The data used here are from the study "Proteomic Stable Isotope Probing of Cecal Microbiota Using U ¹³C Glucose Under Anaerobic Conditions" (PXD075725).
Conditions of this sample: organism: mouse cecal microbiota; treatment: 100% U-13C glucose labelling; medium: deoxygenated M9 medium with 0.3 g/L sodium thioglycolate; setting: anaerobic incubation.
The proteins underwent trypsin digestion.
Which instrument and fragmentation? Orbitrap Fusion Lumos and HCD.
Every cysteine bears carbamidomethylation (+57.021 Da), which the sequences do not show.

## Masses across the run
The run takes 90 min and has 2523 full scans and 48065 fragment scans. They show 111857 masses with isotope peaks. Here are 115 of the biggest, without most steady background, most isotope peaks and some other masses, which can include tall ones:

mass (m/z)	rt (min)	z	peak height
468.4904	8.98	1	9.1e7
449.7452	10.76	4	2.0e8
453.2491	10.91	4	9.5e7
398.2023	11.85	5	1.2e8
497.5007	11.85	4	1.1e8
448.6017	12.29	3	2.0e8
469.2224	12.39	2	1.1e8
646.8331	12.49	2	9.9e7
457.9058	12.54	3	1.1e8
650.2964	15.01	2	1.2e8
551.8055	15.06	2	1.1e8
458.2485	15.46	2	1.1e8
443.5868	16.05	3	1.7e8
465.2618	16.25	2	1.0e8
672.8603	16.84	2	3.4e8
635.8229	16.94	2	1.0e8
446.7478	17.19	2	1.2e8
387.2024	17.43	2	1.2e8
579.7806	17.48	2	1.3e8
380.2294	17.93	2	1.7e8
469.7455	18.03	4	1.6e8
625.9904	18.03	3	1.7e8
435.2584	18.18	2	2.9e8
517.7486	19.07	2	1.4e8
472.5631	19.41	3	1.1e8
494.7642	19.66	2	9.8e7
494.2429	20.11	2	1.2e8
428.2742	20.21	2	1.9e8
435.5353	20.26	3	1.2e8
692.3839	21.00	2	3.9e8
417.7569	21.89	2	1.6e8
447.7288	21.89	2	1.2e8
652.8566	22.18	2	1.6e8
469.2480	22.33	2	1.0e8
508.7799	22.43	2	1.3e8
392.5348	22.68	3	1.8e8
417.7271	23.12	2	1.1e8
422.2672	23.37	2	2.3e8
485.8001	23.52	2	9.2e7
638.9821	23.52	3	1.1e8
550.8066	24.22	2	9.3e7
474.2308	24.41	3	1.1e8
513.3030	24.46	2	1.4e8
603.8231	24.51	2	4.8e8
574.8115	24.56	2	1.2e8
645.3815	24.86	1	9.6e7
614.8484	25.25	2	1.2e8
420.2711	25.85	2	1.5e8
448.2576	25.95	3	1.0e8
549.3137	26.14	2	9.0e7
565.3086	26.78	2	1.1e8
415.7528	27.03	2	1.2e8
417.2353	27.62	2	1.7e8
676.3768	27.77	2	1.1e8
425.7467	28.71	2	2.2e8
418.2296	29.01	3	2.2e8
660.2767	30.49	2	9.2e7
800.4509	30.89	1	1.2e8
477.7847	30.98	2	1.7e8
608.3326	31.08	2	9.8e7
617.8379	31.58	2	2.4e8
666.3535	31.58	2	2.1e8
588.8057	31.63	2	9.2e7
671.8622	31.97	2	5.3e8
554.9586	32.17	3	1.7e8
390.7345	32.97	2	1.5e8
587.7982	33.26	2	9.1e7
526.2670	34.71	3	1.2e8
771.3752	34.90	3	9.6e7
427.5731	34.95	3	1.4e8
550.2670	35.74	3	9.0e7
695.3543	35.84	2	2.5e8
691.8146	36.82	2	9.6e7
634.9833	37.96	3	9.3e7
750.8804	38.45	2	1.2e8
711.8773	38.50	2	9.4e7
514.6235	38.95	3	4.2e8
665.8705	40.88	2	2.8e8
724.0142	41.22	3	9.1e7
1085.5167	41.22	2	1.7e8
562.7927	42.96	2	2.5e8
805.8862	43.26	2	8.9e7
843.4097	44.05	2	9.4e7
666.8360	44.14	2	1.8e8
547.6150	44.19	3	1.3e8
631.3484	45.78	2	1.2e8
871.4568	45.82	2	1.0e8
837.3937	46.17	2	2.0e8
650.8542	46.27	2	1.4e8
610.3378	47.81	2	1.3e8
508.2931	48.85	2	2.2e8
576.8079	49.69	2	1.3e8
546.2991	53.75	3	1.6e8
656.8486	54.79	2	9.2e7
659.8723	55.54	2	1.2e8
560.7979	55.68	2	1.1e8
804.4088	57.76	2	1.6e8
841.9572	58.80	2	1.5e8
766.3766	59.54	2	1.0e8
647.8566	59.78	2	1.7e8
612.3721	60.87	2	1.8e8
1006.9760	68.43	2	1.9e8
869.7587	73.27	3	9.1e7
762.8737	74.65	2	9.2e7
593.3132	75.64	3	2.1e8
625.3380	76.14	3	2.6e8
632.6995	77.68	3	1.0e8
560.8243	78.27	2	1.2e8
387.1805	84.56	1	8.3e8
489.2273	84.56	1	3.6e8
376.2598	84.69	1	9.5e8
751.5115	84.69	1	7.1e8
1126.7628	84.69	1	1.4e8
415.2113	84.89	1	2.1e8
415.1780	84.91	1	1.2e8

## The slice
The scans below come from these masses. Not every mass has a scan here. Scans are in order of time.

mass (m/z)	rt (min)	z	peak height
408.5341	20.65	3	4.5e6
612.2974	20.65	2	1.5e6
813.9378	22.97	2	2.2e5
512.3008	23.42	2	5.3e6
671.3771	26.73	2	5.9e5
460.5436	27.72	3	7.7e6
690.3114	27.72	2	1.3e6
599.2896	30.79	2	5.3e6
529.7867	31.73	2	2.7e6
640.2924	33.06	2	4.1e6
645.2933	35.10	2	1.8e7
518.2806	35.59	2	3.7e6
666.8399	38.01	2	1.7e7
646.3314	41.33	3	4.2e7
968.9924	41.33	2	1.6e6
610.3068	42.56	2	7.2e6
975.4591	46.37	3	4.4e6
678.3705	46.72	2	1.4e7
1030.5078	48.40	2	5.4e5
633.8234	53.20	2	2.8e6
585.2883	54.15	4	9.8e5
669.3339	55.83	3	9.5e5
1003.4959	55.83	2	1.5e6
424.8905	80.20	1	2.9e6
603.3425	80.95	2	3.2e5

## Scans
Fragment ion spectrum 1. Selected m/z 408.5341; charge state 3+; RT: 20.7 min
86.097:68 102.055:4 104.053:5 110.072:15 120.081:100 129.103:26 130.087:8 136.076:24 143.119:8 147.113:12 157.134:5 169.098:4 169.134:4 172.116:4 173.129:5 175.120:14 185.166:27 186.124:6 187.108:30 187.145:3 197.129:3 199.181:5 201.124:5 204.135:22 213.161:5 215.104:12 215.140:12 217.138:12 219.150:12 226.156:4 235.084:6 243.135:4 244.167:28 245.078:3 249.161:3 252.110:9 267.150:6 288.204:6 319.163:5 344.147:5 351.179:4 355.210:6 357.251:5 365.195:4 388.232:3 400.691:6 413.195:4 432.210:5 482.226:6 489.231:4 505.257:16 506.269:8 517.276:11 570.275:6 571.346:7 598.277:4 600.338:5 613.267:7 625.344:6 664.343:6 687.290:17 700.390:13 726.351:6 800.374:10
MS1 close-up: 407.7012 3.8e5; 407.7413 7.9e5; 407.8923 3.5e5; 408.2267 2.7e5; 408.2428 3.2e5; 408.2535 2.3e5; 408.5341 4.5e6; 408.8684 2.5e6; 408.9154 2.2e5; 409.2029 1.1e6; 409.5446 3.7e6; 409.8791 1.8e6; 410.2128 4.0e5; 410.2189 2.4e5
Top candidate: FVNHLMYDGK (0.99)
Peaks accounted for: 147.11 is y1 +K, 204.14 is y2 +G, 319.16 is y3 +D, 482.23 is y4 +Y, 613.27 is y5 +M, 726.35 is y6 +L, 432.21 is y7^2 +H, 489.23 is y8^2 +N, 129.10 is y1-H2O, 130.09 is y1-NH3, 186.12 is y2-H2O, 187.11 is y2-NH3, 219.15 is a2, 252.11 is int NH, 351.18 is int VNH, 365.20 is int NHL, 86.10 is L/I immonium, 104.05 is M immonium, 110.07 is H immonium, 120.08 is F immonium, 136.08 is Y immonium

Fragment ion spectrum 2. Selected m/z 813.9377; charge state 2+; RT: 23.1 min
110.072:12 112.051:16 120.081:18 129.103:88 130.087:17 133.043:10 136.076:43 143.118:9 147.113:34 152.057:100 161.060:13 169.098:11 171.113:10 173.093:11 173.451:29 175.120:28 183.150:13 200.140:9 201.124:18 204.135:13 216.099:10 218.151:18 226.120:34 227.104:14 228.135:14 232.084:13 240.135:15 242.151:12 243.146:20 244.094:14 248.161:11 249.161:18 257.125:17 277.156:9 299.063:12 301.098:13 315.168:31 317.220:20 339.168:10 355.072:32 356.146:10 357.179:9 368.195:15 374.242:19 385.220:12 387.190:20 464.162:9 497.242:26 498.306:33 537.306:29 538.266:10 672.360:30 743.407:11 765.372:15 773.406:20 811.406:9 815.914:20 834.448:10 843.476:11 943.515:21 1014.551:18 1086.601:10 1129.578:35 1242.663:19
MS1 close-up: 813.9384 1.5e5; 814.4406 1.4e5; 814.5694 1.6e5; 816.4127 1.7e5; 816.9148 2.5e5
Top candidate: AANKIDAGITPEEVAK (0.99)
Peaks accounted for: 147.11 is y1 +K, 218.15 is y2 +A, 317.22 is y3 +V, 672.36 is y6 +PEE, 773.41 is y7 +T, 943.52 is y9 +GI, 1014.55 is y10 +A, 1129.58 is y11 +D, 1242.66 is y12 +I, 257.13 is b3 +AAN, 385.22 is b4 +K, 498.31 is b5 +I, 129.10 is y1-H2O, 130.09 is y1-NH3, 200.14 is y2-H2O, 201.12 is y2-NH3, 368.20 is b4-NH3, 242.15 is int AGI, 244.09 is int DAG, 356.15 is int PEE, 357.18 is int IDAG

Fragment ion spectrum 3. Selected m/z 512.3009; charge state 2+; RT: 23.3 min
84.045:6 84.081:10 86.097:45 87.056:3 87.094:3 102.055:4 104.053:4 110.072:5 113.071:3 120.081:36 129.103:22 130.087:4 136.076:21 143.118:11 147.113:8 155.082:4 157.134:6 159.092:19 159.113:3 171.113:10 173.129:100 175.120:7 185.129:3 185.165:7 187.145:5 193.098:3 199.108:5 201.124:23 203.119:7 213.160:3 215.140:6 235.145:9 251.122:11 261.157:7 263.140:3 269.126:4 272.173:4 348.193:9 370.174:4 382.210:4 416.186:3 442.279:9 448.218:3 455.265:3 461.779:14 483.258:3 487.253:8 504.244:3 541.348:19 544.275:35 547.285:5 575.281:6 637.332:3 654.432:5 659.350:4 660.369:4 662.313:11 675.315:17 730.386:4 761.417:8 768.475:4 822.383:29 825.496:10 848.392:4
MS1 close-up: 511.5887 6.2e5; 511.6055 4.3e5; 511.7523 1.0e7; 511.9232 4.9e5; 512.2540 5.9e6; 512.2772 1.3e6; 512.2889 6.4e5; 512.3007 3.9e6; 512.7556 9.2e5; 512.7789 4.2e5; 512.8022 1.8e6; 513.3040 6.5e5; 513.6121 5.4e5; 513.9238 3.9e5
Top candidate: TPGNIVAVRP (0.95)
Peaks accounted for: 272.17 is y2 +RP, 442.28 is y4 +AV, 541.35 is y5 +V, 654.43 is y6 +I, 768.48 is y7 +N, 825.50 is y8 +G, 461.78 is y9^2 +P, 199.11 is b2 +TP, 370.17 is b4 +GN, 483.26 is b5 +I, 171.11 is a2, 455.27 is a5, 86.10 is L/I immonium, 87.06 is N immonium

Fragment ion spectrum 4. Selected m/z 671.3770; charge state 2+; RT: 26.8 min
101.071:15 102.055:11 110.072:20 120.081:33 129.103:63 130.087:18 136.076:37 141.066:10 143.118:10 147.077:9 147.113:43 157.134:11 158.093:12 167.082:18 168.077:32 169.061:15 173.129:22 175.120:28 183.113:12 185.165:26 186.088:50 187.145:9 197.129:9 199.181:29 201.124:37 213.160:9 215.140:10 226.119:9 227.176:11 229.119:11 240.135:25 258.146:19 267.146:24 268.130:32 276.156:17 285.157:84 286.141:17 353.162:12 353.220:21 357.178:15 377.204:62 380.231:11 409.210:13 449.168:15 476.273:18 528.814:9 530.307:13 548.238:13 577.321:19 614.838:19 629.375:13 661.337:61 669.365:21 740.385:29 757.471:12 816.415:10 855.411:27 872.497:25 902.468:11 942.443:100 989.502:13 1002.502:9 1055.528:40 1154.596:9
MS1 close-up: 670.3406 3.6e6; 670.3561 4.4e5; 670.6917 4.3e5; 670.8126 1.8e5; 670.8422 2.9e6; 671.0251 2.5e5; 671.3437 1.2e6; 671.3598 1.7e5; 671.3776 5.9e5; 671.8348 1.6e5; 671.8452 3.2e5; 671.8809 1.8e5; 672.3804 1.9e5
Top candidate: IGDALDKVNQIR (0.99)
Peaks accounted for: 175.12 is y1 +R, 530.31 is y4 +NQI, 629.38 is y5 +V, 757.47 is y6 +K, 872.50 is y7 +D, 528.81 is y9^2 +AL, 614.84 is y11^2 +GD, 286.14 is b3 +IGD, 357.18 is b4 +A, 158.09 is y1-NH3, 577.32 is y10-H2O^2, 268.13 is b3-H2O, 143.12 is a2, 258.15 is a3, 101.07 is Q immonium
Further peaks fit a co-eluting peptide: QGVISDYTVTEK (2+, m/z 670.34): 147.11 is y1, 186.09 is b2, 276.16 is y2, 285.16 is b3, 377.20 is y3, 476.27 is y4, 740.39 is y6, 855.41 is y7, 942.44 is y8, 1055.53 is y9, 1154.60 is y10

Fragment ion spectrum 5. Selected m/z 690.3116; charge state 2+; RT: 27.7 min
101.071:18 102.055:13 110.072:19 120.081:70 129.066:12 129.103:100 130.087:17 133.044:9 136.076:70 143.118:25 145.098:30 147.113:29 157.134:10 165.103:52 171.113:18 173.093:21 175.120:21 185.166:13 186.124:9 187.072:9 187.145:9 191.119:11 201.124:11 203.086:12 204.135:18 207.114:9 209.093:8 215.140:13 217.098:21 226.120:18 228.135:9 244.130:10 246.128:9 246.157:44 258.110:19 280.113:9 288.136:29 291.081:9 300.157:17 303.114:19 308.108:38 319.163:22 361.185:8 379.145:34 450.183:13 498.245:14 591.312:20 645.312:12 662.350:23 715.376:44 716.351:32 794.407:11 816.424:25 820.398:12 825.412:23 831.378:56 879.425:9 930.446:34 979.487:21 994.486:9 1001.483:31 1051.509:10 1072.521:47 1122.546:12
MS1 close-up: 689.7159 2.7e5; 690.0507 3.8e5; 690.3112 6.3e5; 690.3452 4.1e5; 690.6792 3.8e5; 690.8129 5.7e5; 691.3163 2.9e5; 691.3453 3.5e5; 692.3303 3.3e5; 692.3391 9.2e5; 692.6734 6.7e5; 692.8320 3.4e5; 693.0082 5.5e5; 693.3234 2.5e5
Top candidate: FCAAVDAFHDAR (0.99)
Peaks accounted for: 175.12 is y1 +R, 246.16 is y2 +A, 361.19 is y3 +D, 498.25 is y4 +H, 645.31 is y5 +F, 716.35 is y6 +A, 831.38 is y7 +D, 930.45 is y8 +V, 1001.48 is y9 +A, 1072.52 is y10 +A, 308.11 is b2 +FC, 379.15 is b3 +A, 450.18 is b4 +A, 280.11 is a2, 303.11 is int CAA, 110.07 is H immonium, 120.08 is F immonium, 133.04 is C(cam) immonium

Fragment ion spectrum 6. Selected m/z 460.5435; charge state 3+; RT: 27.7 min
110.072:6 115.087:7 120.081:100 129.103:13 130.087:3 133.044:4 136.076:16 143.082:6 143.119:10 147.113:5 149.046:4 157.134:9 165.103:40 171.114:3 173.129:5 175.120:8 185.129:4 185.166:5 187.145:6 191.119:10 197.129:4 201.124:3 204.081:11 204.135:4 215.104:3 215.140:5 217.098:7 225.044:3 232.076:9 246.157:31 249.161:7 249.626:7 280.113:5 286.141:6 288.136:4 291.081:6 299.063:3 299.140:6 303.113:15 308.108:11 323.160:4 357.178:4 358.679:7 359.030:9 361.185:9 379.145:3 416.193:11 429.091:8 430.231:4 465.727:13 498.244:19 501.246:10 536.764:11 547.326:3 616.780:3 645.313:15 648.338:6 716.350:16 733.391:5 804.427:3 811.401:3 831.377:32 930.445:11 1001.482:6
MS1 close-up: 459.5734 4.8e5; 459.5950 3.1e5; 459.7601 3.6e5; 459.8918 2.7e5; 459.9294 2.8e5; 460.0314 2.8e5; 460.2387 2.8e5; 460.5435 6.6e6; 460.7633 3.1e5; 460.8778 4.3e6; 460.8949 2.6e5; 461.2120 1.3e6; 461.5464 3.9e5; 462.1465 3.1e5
The same neutral mass as scan 5, in a different charge state and at about the same time. The peaks in common include that scan's y2, y3, y4, y5, y6, y7, y8 and y9.
Top candidate: FCAAVDAFHDAR (0.99)
Peaks accounted for: 175.12 is y1 +R, 246.16 is y2 +A, 361.19 is y3 +D, 498.24 is y4 +H, 249.63 is y4^2, 645.31 is y5 +F, 323.16 is y5^2, 716.35 is y6 +A, 358.68 is y6^2, 831.38 is y7 +D, 416.19 is y7^2, 930.45 is y8 +V, 465.73 is y8^2, 1001.48 is y9 +A, 501.25 is y9^2, 536.76 is y10^2 +A, 616.78 is y11^2 +C, 308.11 is b2 +FC, 379.15 is b3 +A, 280.11 is a2, 115.09 is int AA-CO, 143.08 is int AA, 143.12 is int AV-CO, 171.11 is int AV, 204.08 is int CA-CO, 215.10 is int VD, 232.08 is int CA, 286.14 is int AVD, 303.11 is int CAA, 357.18 is int AAVD, 110.07 is H immonium, 120.08 is F immonium, 133.04 is C(cam) immonium

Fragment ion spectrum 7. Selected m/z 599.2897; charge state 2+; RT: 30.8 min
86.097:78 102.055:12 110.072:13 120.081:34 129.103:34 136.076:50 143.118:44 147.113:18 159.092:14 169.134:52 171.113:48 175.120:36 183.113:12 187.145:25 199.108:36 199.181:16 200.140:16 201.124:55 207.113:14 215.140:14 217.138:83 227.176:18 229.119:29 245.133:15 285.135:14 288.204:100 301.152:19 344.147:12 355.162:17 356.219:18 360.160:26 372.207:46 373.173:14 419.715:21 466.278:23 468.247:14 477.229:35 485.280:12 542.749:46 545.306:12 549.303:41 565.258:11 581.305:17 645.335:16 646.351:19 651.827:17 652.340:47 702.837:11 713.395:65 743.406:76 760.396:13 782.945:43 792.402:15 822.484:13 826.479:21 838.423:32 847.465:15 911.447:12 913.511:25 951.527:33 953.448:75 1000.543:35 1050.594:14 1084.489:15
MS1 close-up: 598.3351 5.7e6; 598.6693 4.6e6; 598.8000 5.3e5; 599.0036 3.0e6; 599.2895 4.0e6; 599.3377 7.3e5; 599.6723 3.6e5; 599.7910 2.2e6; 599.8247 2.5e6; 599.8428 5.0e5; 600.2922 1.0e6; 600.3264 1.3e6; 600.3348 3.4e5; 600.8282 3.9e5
Top candidate: VMEWADKYR (0.80)
Peaks accounted for: 175.12 is y1 +R, 466.28 is y3 +KY, 581.31 is y4 +D, 652.34 is y5 +A, 838.42 is y6 +W, 419.72 is y6^2, 360.16 is b3 +VME, 102.06 is E immonium, 136.08 is Y immonium, 159.09 is W immonium
Further peaks fit a co-eluting peptide: VEDLGRPIAVPTGNQVK (3+, m/z 598.34): 147.11 is y1, 229.12 is b2, 344.15 is b3, 545.31 is y5, 646.35 is y6, 743.41 is y7, 913.51 is y9, 951.53 is b9, 1050.59 is b10

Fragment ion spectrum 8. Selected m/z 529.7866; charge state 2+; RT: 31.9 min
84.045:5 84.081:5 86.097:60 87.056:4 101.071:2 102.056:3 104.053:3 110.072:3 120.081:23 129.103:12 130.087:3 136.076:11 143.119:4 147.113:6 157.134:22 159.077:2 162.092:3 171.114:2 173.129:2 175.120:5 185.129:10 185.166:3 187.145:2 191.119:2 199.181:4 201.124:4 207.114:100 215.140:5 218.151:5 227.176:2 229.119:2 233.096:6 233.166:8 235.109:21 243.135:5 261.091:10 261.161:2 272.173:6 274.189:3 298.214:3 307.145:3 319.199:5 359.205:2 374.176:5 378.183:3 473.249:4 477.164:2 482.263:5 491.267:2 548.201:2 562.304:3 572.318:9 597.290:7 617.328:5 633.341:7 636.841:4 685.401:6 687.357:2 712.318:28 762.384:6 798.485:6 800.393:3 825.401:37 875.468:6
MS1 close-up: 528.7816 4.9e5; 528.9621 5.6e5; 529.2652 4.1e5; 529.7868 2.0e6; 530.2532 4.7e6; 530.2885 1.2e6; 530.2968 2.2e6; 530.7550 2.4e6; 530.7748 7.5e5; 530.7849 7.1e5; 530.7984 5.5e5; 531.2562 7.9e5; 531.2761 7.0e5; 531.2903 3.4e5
Top candidate: MELIVNPSR (0.99)
Peaks accounted for: 175.12 is y1 +R, 359.21 is y3 +PS, 473.25 is y4 +N, 572.32 is y5 +V, 685.40 is y6 +I, 798.49 is y7 +L, 261.09 is b2 +ME, 374.18 is b3 +L, 233.10 is a2, 84.05 is E-H2O immonium, 86.10 is L/I immonium, 87.06 is N immonium, 102.06 is E immonium, 104.05 is M immonium
Further peaks fit a co-eluting peptide: SFIDDYTAK (2+, m/z 530.25): 147.11 is y1, 218.15 is y2, 235.11 is b2, 319.20 is y3, 482.26 is y4, 597.29 is y5, 712.32 is y6, 825.40 is y7

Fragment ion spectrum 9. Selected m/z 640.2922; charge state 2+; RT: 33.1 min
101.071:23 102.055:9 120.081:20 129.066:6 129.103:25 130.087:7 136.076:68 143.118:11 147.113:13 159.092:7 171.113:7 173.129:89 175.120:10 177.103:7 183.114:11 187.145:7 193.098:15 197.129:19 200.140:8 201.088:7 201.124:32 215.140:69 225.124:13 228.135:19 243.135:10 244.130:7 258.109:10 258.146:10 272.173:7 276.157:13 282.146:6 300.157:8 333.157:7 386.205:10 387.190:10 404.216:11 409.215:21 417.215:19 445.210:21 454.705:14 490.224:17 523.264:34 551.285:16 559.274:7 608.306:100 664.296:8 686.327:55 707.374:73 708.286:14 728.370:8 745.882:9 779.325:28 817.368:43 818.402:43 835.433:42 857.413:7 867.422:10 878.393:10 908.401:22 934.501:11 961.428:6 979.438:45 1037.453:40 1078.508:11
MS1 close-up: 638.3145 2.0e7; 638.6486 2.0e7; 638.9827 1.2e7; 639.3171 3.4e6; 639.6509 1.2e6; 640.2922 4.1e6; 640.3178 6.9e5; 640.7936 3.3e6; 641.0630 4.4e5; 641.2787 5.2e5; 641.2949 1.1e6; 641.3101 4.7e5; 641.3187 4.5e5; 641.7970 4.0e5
Top candidate: EIGYMYGQYR (0.99)
Peaks accounted for: 175.12 is y1 +R, 523.26 is y4 +GQY, 686.33 is y5 +Y, 817.37 is y6 +M, 1037.45 is y8 +GY, 243.14 is b2 +EI, 300.16 is b3 +G, 225.12 is b2-H2O, 282.15 is b3-H2O, 445.21 is b4-H2O, 102.06 is a1, 215.14 is a2, 101.07 is Q immonium, 136.08 is Y immonium

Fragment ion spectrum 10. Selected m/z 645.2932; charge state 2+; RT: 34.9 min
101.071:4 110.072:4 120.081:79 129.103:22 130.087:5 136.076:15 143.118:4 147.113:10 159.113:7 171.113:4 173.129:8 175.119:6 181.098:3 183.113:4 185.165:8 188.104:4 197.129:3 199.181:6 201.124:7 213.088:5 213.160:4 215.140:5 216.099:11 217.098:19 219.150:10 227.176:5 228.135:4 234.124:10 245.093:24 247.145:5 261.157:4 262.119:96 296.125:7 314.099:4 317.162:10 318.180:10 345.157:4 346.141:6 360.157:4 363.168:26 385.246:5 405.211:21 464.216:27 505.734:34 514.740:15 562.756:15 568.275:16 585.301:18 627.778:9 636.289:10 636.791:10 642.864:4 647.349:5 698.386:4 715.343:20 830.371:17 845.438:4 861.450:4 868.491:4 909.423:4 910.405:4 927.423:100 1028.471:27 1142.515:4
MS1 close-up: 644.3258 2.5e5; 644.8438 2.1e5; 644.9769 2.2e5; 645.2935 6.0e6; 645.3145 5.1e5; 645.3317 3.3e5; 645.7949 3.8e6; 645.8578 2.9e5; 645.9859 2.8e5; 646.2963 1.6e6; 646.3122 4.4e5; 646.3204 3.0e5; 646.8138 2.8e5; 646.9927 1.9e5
Top candidate: FNTPDFYSGNK (0.99)
Peaks accounted for: 147.11 is y1 +K, 261.16 is y2 +N, 318.18 is y3 +G, 405.21 is y4 +S, 568.28 is y5 +Y, 715.34 is y6 +F, 830.37 is y7 +D, 927.42 is y8 +P, 464.22 is y8^2, 1028.47 is y9 +T, 514.74 is y9^2, 1142.52 is y10 +N, 262.12 is b2 +FN, 363.17 is b3 +T, 129.10 is y1-H2O, 130.09 is y1-NH3, 910.41 is y8-NH3, 505.73 is y9-H2O^2, 562.76 is y10-H2O^2, 245.09 is b2-NH3, 345.16 is b3-H2O, 346.14 is b3-NH3, 234.12 is a2, 636.29 is precursor-H2O^2, 188.10 is int NT-CO, 213.09 is int PD, 216.10 is int NT, 360.16 is int PDF, 120.08 is F immonium, 136.08 is Y immonium, 636.79 is precursor-H2O^2 iso1

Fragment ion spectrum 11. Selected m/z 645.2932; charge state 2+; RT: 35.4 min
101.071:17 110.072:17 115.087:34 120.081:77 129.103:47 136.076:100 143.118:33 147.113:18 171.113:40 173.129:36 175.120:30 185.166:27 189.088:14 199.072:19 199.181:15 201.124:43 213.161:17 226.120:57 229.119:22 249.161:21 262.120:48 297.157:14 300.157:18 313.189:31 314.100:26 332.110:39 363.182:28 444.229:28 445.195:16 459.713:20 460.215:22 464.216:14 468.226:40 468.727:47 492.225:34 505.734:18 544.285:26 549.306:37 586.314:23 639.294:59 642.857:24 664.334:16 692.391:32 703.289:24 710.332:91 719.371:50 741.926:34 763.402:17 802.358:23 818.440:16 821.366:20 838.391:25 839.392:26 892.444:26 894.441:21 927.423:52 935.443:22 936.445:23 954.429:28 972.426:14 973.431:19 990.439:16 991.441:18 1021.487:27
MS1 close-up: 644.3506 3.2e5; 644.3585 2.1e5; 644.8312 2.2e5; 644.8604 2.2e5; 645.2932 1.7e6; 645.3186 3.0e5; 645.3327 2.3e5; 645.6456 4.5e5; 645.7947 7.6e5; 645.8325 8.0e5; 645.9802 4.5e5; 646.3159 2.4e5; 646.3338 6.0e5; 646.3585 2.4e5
The same precursor as scan 10 and at about the same time. Recurring here: that scan's b2, y1, y8 and y8^2.
Top candidate: FNTPDFYSGNK (0.80)
Peaks accounted for: 147.11 is y1 +K, 927.42 is y8, 464.22 is y8^2, 262.12 is b2 +FN, 129.10 is y1-H2O, 505.73 is y9-H2O^2, 120.08 is F immonium, 136.08 is Y immonium

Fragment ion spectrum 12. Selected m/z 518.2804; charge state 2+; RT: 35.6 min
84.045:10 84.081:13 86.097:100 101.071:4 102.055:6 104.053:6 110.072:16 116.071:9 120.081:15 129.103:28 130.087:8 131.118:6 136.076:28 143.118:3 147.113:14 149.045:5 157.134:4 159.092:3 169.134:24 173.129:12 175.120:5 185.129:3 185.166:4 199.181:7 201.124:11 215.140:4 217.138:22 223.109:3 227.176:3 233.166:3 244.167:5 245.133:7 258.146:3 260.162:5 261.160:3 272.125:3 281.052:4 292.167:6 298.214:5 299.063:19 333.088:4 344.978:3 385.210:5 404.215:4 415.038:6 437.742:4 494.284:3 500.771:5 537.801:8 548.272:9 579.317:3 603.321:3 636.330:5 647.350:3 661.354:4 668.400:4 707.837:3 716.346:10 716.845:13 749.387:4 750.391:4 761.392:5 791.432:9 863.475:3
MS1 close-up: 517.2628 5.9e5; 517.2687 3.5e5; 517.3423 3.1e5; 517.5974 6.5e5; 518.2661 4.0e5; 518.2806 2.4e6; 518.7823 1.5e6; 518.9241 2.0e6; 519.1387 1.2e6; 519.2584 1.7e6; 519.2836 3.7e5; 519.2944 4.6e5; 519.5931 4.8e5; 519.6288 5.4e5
Top candidate: not identified

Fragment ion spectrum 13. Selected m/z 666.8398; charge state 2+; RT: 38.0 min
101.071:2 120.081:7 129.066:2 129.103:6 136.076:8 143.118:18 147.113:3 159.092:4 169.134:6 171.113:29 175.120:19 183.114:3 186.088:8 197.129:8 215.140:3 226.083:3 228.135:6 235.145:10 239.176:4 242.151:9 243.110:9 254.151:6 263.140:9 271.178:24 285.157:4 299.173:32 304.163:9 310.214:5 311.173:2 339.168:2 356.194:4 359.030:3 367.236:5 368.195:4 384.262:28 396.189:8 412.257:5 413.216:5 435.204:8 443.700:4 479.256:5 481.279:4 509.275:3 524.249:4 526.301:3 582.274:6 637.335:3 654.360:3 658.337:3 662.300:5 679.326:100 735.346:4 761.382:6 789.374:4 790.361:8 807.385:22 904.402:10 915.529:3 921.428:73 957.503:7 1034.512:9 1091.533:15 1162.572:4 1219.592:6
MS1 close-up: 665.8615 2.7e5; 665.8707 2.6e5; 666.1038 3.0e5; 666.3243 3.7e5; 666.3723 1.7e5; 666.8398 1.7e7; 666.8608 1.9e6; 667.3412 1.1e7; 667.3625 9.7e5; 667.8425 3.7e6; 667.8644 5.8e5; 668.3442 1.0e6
Top candidate: LGAGINQPFMER (0.99)
Peaks accounted for: 175.12 is y1 +R, 304.16 is y2 +E, 435.20 is y3 +M, 582.27 is y4 +F, 679.33 is y5 +P, 807.39 is y6 +Q, 921.43 is y7 +N, 1034.51 is y8 +I, 1091.53 is y9 +G, 1162.57 is y10 +A, 1219.59 is y11 +G, 171.11 is b2 +LG, 242.15 is b3 +A, 299.17 is b4 +G, 412.26 is b5 +I, 526.30 is b6 +N, 654.36 is b7 +Q, 662.30 is y5-NH3, 789.37 is y6-H2O, 790.36 is y6-NH3, 904.40 is y7-NH3, 509.28 is b6-NH3, 637.34 is b7-NH3, 143.12 is a2, 271.18 is a4, 384.26 is a5, 129.07 is int GA, 186.09 is int GAG, 228.14 is int IN, 243.11 is int NQ, 285.16 is int GIN, 356.19 is int INQ, 413.22 is int GINQ, 101.07 is Q immonium, 120.08 is F immonium

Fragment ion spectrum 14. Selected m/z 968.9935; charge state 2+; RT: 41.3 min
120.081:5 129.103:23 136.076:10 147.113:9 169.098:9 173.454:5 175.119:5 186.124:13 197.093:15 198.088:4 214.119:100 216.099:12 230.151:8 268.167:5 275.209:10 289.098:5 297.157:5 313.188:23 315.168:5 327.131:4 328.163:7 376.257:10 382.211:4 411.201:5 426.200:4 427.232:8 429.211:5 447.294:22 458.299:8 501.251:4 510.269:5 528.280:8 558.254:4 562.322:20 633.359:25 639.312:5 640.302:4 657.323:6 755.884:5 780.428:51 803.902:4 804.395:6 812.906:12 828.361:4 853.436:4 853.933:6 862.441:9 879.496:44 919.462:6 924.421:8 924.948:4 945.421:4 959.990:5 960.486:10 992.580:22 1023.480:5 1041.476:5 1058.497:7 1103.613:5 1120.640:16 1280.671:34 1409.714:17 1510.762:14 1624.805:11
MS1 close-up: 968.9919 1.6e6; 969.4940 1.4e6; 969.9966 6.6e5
Top candidate: VNVNTECQIVFADATKK (0.99)
Peaks accounted for: 147.11 is y1 +K, 275.21 is y2 +K, 376.26 is y3 +T, 447.29 is y4 +A, 562.32 is y5 +D, 633.36 is y6 +A, 780.43 is y7 +F, 879.50 is y8 +V, 992.58 is y9 +I, 1120.64 is y10 +Q, 1280.67 is y11 +C, 1409.71 is y12 +E, 1510.76 is y13 +T, 755.88 is y13^2, 1624.81 is y14 +N, 812.91 is y14^2, 862.44 is y15^2 +V, 919.46 is y16^2 +N, 214.12 is b2 +VN, 313.19 is b3 +V, 427.23 is b4 +N, 528.28 is b5 +T, 657.32 is b6 +E, 945.42 is b8 +CQ, 1058.50 is b9 +I, 129.10 is y1-H2O, 1103.61 is y10-NH3, 803.90 is y14-H2O^2, 804.40 is y14-NH3^2, 853.44 is y15-H2O^2, 853.93 is y15-NH3^2, 197.09 is b2-NH3, 510.27 is b5-H2O, 639.31 is b6-H2O, 640.30 is b6-NH3, 1041.48 is b9-NH3, 186.12 is a2, 959.99 is precursor-H2O^2, 960.49 is precursor-NH3^2, 198.09 is int NT-H2O, 216.10 is int NT, 230.15 is int TK, 289.10 is int CQ, 297.16 is int VNT-H2O, 315.17 is int VNT, 328.16 is int NVN, 429.21 is int NVNT, 501.25 is int CQIV, 120.08 is F immonium

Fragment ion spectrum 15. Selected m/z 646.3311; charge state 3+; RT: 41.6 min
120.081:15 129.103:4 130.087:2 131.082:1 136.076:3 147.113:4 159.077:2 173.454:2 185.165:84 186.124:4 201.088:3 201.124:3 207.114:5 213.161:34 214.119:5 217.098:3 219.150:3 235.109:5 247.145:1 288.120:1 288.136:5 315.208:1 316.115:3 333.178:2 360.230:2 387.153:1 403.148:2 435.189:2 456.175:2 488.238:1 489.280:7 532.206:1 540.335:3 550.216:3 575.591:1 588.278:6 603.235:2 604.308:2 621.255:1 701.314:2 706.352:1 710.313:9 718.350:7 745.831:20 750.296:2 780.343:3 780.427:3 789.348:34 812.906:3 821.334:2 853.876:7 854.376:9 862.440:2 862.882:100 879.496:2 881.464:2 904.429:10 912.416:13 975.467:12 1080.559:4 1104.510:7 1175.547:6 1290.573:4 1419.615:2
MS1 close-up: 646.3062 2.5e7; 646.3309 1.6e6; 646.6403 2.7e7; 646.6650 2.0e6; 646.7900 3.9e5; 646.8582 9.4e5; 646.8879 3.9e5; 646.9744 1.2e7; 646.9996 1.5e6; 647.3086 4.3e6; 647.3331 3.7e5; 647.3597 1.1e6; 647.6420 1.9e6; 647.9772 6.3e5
Same neutral mass as scan 14, in a different charge state and at about the same time. Shared peaks include scan 14's b2, y1, y7, y8, y14^2 and y15^2.
Top candidate: VNVNTECQIVFADATKK (0.90)
Peaks accounted for: 147.11 is y1 +K, 780.43 is y7, 879.50 is y8 +V, 812.91 is y14^2, 862.44 is y15^2 +V, 214.12 is b2 +VN, 129.10 is y1-H2O, 130.09 is y1-NH3, 186.12 is a2, 120.08 is F immonium

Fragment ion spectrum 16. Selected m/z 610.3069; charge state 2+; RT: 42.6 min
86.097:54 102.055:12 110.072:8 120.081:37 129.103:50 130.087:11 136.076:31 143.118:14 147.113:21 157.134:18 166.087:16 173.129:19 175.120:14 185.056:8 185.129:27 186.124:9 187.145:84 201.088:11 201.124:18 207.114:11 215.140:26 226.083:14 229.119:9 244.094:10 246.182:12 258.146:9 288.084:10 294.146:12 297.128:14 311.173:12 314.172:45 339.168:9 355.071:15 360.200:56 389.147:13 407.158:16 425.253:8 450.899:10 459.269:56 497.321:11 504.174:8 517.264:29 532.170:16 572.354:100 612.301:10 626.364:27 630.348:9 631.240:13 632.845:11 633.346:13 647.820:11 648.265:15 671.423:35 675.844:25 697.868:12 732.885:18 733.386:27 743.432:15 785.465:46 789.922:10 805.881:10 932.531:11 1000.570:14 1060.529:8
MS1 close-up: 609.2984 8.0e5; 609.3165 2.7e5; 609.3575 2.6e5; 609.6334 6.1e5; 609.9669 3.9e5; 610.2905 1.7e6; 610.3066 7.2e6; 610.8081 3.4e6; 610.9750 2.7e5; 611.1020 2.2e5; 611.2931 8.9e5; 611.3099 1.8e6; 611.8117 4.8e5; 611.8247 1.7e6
Top candidate: DN[Deamidated]GFNVIVGQR (0.99)
Peaks accounted for: 175.12 is y1 +R, 360.20 is y3 +GQ, 459.27 is y4 +V, 572.35 is y5 +I, 671.42 is y6 +V, 785.47 is y7 +N, 932.53 is y8 +F, 288.08 is b3 +DN[Deamidated]G, 648.27 is b6 +FNV, 532.17 is b5-NH3, 631.24 is b6-NH3, 86.10 is L/I immonium, 120.08 is F immonium

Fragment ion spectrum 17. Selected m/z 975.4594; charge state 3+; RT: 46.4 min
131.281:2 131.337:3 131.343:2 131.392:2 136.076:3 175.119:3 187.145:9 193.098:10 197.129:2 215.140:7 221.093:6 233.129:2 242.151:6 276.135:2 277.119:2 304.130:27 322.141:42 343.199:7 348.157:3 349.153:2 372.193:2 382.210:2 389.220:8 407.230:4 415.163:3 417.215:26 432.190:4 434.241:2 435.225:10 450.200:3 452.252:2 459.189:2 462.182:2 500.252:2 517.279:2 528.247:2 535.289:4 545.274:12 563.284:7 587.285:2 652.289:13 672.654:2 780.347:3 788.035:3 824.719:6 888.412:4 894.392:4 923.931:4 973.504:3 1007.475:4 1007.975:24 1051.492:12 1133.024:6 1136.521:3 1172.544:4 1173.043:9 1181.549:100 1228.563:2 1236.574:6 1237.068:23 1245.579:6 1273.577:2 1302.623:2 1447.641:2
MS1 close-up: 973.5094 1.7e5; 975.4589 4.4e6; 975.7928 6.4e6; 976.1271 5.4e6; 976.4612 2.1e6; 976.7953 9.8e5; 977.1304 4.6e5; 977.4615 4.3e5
Top candidate: GYTIQPYSPAAGTGLSSHELNQPGCYR (0.99)
Peaks accounted for: 175.12 is y1 +R, 652.29 is y5, 780.35 is y6 +Q, 894.39 is y7 +N, 1136.52 is y9 +EL, 1273.58 is y10 +H, 1447.64 is y12 +SS, 888.41 is y16^2, 923.93 is y17^2 +A, 1007.98 is y19^2 +PA, 1051.49 is y20^2 +S, 1133.02 is y21^2 +Y, 1181.55 is y22^2 +P, 1245.58 is y23^2 +Q, 221.09 is b2 +GY, 322.14 is b3 +T, 435.23 is b4 +I, 563.28 is b5 +Q, 1172.54 is y22-H2O^2, 1173.04 is y22-NH3^2, 1236.57 is y23-H2O^2, 1237.07 is y23-NH3^2, 304.13 is b3-H2O, 417.22 is b4-H2O, 545.27 is b5-H2O, 193.10 is a2, 407.23 is a4, 535.29 is a5, 187.15 is int TI-CO, 197.13 is int TI-H2O, 215.14 is int TI, 242.15 is int IQ, 343.20 is int TIQ, 348.16 is int PYS, 587.29 is int PYSPAA, 136.08 is Y immonium

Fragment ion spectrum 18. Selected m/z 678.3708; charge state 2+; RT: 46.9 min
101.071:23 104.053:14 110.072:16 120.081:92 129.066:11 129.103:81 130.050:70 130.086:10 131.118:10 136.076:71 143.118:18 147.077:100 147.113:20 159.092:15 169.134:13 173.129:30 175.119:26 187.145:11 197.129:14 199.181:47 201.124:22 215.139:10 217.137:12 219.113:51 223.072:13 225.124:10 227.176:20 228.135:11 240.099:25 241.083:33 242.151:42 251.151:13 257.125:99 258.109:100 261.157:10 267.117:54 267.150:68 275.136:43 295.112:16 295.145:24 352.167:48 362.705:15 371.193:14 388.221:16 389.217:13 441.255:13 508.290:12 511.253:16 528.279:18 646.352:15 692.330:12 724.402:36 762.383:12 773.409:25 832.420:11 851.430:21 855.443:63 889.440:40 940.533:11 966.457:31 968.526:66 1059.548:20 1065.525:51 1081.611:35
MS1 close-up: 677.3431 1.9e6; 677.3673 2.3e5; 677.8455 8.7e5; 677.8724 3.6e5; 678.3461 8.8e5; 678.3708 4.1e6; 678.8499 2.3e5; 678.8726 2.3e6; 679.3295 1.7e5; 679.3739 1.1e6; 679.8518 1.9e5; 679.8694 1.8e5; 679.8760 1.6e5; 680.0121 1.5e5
Top candidate: KVGENPVMLLQQ (0.99)
Peaks accounted for: 147.08 is y1 +Q, 275.14 is y2 +Q, 388.22 is y3 +L, 528.28 is b5, 724.40 is b7 +PV, 362.71 is b7^2, 855.44 is b8 +M, 968.53 is b9 +L, 1081.61 is b10 +L, 129.07 is y1-H2O, 130.05 is y1-NH3, 257.13 is y2-H2O, 258.11 is y2-NH3, 371.19 is y3-NH3, 511.25 is b5-NH3, 940.53 is a9, 441.26 is int PVML, 101.07 is Q immonium, 104.05 is M immonium

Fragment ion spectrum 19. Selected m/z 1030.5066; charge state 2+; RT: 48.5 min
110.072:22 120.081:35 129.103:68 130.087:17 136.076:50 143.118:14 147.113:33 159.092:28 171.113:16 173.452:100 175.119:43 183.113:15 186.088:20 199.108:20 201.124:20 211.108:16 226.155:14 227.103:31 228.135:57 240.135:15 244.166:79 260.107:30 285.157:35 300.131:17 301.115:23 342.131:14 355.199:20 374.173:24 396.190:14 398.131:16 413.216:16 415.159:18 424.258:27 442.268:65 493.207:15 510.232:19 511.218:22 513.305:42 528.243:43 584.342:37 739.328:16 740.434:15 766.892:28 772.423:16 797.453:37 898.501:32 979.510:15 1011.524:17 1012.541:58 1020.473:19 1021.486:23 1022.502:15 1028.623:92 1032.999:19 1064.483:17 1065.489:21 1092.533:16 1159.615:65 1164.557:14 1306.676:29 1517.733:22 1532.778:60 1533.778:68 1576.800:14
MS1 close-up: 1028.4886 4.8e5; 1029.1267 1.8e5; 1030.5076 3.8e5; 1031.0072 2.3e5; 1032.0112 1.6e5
Top candidate: LNGQDPEFFNTGGVAAPTPK (0.99)
Peaks accounted for: 147.11 is y1 +K, 244.17 is y2 +P, 442.27 is y4 +PT, 513.31 is y5 +A, 584.34 is y6 +A, 740.43 is y8 +GV, 797.45 is y9 +G, 898.50 is y10 +T, 1012.54 is y11 +N, 1159.62 is y12 +F, 1306.68 is y13 +F, 1532.78 is y15 +PE, 766.89 is y15^2, 228.14 is b2 +LN, 285.16 is b3 +G, 413.22 is b4 +Q, 528.24 is b5 +D, 129.10 is y1-H2O, 130.09 is y1-NH3, 226.16 is y2-H2O, 424.26 is y4-H2O, 211.11 is b2-NH3, 396.19 is b4-NH3, 510.23 is b5-H2O, 511.22 is b5-NH3, 143.12 is int VA-CO, 171.11 is int VA, 186.09 is int GQ, 199.11 is int PT, 227.10 is int PE, 240.14 is int AAP, 300.13 is int NGQ, 301.12 is int GQD, 342.13 is int DPE, 374.17 is int PEF, 415.16 is int NGQD, 120.08 is F immonium, 1533.78 is y15 iso1

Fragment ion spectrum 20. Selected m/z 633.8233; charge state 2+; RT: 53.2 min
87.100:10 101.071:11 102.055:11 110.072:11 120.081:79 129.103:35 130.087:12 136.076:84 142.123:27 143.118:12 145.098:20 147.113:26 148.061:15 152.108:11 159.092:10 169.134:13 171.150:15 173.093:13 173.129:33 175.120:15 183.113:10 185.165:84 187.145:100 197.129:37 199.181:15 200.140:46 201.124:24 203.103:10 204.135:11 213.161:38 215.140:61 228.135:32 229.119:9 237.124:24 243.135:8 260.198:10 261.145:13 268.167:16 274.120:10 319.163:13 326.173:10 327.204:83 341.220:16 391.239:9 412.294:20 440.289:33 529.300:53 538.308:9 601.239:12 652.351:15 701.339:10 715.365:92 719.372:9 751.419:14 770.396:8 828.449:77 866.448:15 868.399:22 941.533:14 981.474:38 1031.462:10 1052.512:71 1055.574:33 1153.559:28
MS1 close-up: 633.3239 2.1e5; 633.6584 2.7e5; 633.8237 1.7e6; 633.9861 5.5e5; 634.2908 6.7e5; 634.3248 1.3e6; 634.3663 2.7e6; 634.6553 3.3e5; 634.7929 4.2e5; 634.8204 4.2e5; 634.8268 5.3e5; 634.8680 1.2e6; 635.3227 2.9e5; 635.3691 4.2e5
Top candidate: ITADDVNFMLK (0.99)
Peaks accounted for: 147.11 is y1 +K, 260.20 is y2 +L, 391.24 is y3 +M, 538.31 is y4 +F, 652.35 is y5 +N, 751.42 is y6 +V, 866.45 is y7 +D, 981.47 is y8 +D, 1052.51 is y9 +A, 1153.56 is y10 +T, 215.14 is b2 +IT, 129.10 is y1-H2O, 130.09 is y1-NH3, 197.13 is b2-H2O, 268.17 is b3-H2O, 187.15 is a2, 120.08 is F immonium
Further peaks fit a co-eluting peptide: VINILGEPIDGK (2+, m/z 634.37): 204.14 is y2, 213.16 is b2, 319.16 is y3, 327.20 is b3, 440.29 is b4, 529.30 is y5, 715.37 is y7, 828.45 is y8, 941.53 is y9, 1055.57 is y10

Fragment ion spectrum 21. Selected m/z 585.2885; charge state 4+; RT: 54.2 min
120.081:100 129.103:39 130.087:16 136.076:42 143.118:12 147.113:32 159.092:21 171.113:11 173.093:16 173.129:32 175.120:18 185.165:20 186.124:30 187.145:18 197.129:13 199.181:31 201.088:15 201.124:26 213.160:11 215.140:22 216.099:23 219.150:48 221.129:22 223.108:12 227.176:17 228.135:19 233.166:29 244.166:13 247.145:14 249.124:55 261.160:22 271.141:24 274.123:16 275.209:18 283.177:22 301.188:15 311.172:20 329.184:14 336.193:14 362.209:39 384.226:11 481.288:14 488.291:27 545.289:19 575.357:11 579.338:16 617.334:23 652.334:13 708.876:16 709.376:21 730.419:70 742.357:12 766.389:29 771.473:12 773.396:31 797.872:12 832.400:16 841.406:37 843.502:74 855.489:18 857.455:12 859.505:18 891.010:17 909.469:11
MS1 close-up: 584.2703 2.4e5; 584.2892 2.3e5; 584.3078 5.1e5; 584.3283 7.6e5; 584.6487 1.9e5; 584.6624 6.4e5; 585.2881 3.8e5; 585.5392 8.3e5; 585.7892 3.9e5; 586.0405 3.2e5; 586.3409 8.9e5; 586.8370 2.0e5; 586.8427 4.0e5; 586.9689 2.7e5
Top candidate: NGVLCIPTAFCSYSGHALDKK (0.90)
Peaks accounted for: 147.11 is y1 +K, 275.21 is y2 +K, 742.36 is y13^2, 841.41 is y15^2 +PT, 271.14 is b3 +NGV, 384.23 is b4 +L, 129.10 is y1-H2O, 130.09 is y1-NH3, 832.40 is y15-H2O^2, 120.08 is F immonium, 136.08 is Y immonium

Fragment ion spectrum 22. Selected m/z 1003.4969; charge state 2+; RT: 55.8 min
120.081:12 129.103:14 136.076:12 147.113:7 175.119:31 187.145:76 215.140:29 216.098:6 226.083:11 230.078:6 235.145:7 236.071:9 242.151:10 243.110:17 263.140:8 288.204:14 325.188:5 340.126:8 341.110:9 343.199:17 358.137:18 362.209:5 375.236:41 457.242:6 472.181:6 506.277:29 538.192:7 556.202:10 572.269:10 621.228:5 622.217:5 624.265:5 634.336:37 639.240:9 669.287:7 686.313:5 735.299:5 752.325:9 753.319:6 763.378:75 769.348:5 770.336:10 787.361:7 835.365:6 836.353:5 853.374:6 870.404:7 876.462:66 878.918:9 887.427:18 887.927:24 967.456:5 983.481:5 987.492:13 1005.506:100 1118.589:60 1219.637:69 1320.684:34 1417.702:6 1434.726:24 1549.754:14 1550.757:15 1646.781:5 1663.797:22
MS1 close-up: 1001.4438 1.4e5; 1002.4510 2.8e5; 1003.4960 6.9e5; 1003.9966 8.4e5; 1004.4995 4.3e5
Top candidate: TLQNDNTTLEIEQMSLR (0.99)
Peaks accounted for: 175.12 is y1 +R, 288.20 is y2 +L, 375.24 is y3 +S, 506.28 is y4 +M, 634.34 is y5 +Q, 763.38 is y6 +E, 876.46 is y7 +I, 1005.51 is y8 +E, 1118.59 is y9 +L, 1219.64 is y10 +T, 1320.68 is y11 +T, 1434.73 is y12 +N, 1549.75 is y13 +D, 1663.80 is y14 +N, 215.14 is b2 +TL, 343.20 is b3 +Q, 457.24 is b4 +N, 572.27 is b5 +D, 686.31 is b6 +N, 787.36 is b7 +T, 987.49 is y8-H2O, 1417.70 is y12-NH3, 1646.78 is y14-NH3, 887.43 is y15-H2O^2, 887.93 is y15-NH3^2, 325.19 is b3-H2O, 669.29 is b6-NH3, 769.35 is b7-H2O, 770.34 is b7-NH3, 870.40 is b8-H2O, 983.48 is b9-H2O, 187.15 is a2, 216.10 is int NT, 230.08 is int ND, 242.15 is int LQ, 243.11 is int QN, 358.14 is int QND, 472.18 is int QNDN, 1550.76 is y13 iso1

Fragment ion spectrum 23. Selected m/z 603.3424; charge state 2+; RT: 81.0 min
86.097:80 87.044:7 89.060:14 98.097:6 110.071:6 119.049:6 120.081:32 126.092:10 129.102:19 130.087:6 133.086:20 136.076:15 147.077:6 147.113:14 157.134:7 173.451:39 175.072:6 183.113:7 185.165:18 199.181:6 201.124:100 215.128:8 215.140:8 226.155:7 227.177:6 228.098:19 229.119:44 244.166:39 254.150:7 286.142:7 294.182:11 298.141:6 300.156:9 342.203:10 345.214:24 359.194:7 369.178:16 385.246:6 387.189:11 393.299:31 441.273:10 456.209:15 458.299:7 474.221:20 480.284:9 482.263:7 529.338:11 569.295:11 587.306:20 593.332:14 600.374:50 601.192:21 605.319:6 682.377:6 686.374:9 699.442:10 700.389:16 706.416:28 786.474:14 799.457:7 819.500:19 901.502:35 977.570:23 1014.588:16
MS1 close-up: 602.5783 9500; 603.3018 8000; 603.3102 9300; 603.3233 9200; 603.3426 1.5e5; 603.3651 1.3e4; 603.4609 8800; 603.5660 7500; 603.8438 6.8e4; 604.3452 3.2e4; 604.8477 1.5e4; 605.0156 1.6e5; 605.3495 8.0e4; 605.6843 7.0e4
Top candidate: DLGTIIAEVFK (0.99)
Peaks accounted for: 147.11 is y1 +K, 294.18 is y2 +F, 593.33 is y5 +AEV, 706.42 is y6 +I, 819.50 is y7 +I, 977.57 is y9 +GT, 229.12 is b2 +DL, 286.14 is b3 +G, 387.19 is b4 +T, 129.10 is y1-H2O, 130.09 is y1-NH3, 480.28 is y9-H2O^2, 369.18 is b4-H2O, 482.26 is b5-H2O, 201.12 is a2, 359.19 is a4, 300.16 is int AEV, 385.25 is int LGTI, 86.10 is L/I immonium, 120.08 is F immonium

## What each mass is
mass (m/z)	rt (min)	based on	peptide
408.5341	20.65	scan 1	FVNHLMYDGK
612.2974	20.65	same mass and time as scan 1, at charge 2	FVNHLMYDGK
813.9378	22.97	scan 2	AANKIDAGITPEEVAK
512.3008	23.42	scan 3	TPGNIVAVRP
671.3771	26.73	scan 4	IGDALDKVNQIR
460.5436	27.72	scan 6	FCAAVDAFHDAR
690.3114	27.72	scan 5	FCAAVDAFHDAR
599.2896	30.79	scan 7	VMEWADKYR (uncertain)
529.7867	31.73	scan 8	MELIVNPSR
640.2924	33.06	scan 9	EIGYMYGQYR
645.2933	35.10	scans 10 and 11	FNTPDFYSGNK
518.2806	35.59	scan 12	unlabelled
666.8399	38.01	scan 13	LGAGINQPFMER
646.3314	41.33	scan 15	VNVNTECQIVFADATKK
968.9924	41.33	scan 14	VNVNTECQIVFADATKK
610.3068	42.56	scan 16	DN[Deamidated]GFNVIVGQR
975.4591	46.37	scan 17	GYTIQPYSPAAGTGLSSHELNQPGCYR
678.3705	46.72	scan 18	KVGENPVMLLQQ
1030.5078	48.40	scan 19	LNGQDPEFFNTGGVAAPTPK
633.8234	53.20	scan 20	ITADDVNFMLK
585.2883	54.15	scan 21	NGVLCIPTAFCSYSGHALDKK
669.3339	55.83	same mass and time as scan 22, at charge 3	TLQNDNTTLEIEQMSLR
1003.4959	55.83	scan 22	TLQNDNTTLEIEQMSLR
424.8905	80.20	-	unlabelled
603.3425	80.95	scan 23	DLGTIIAEVFK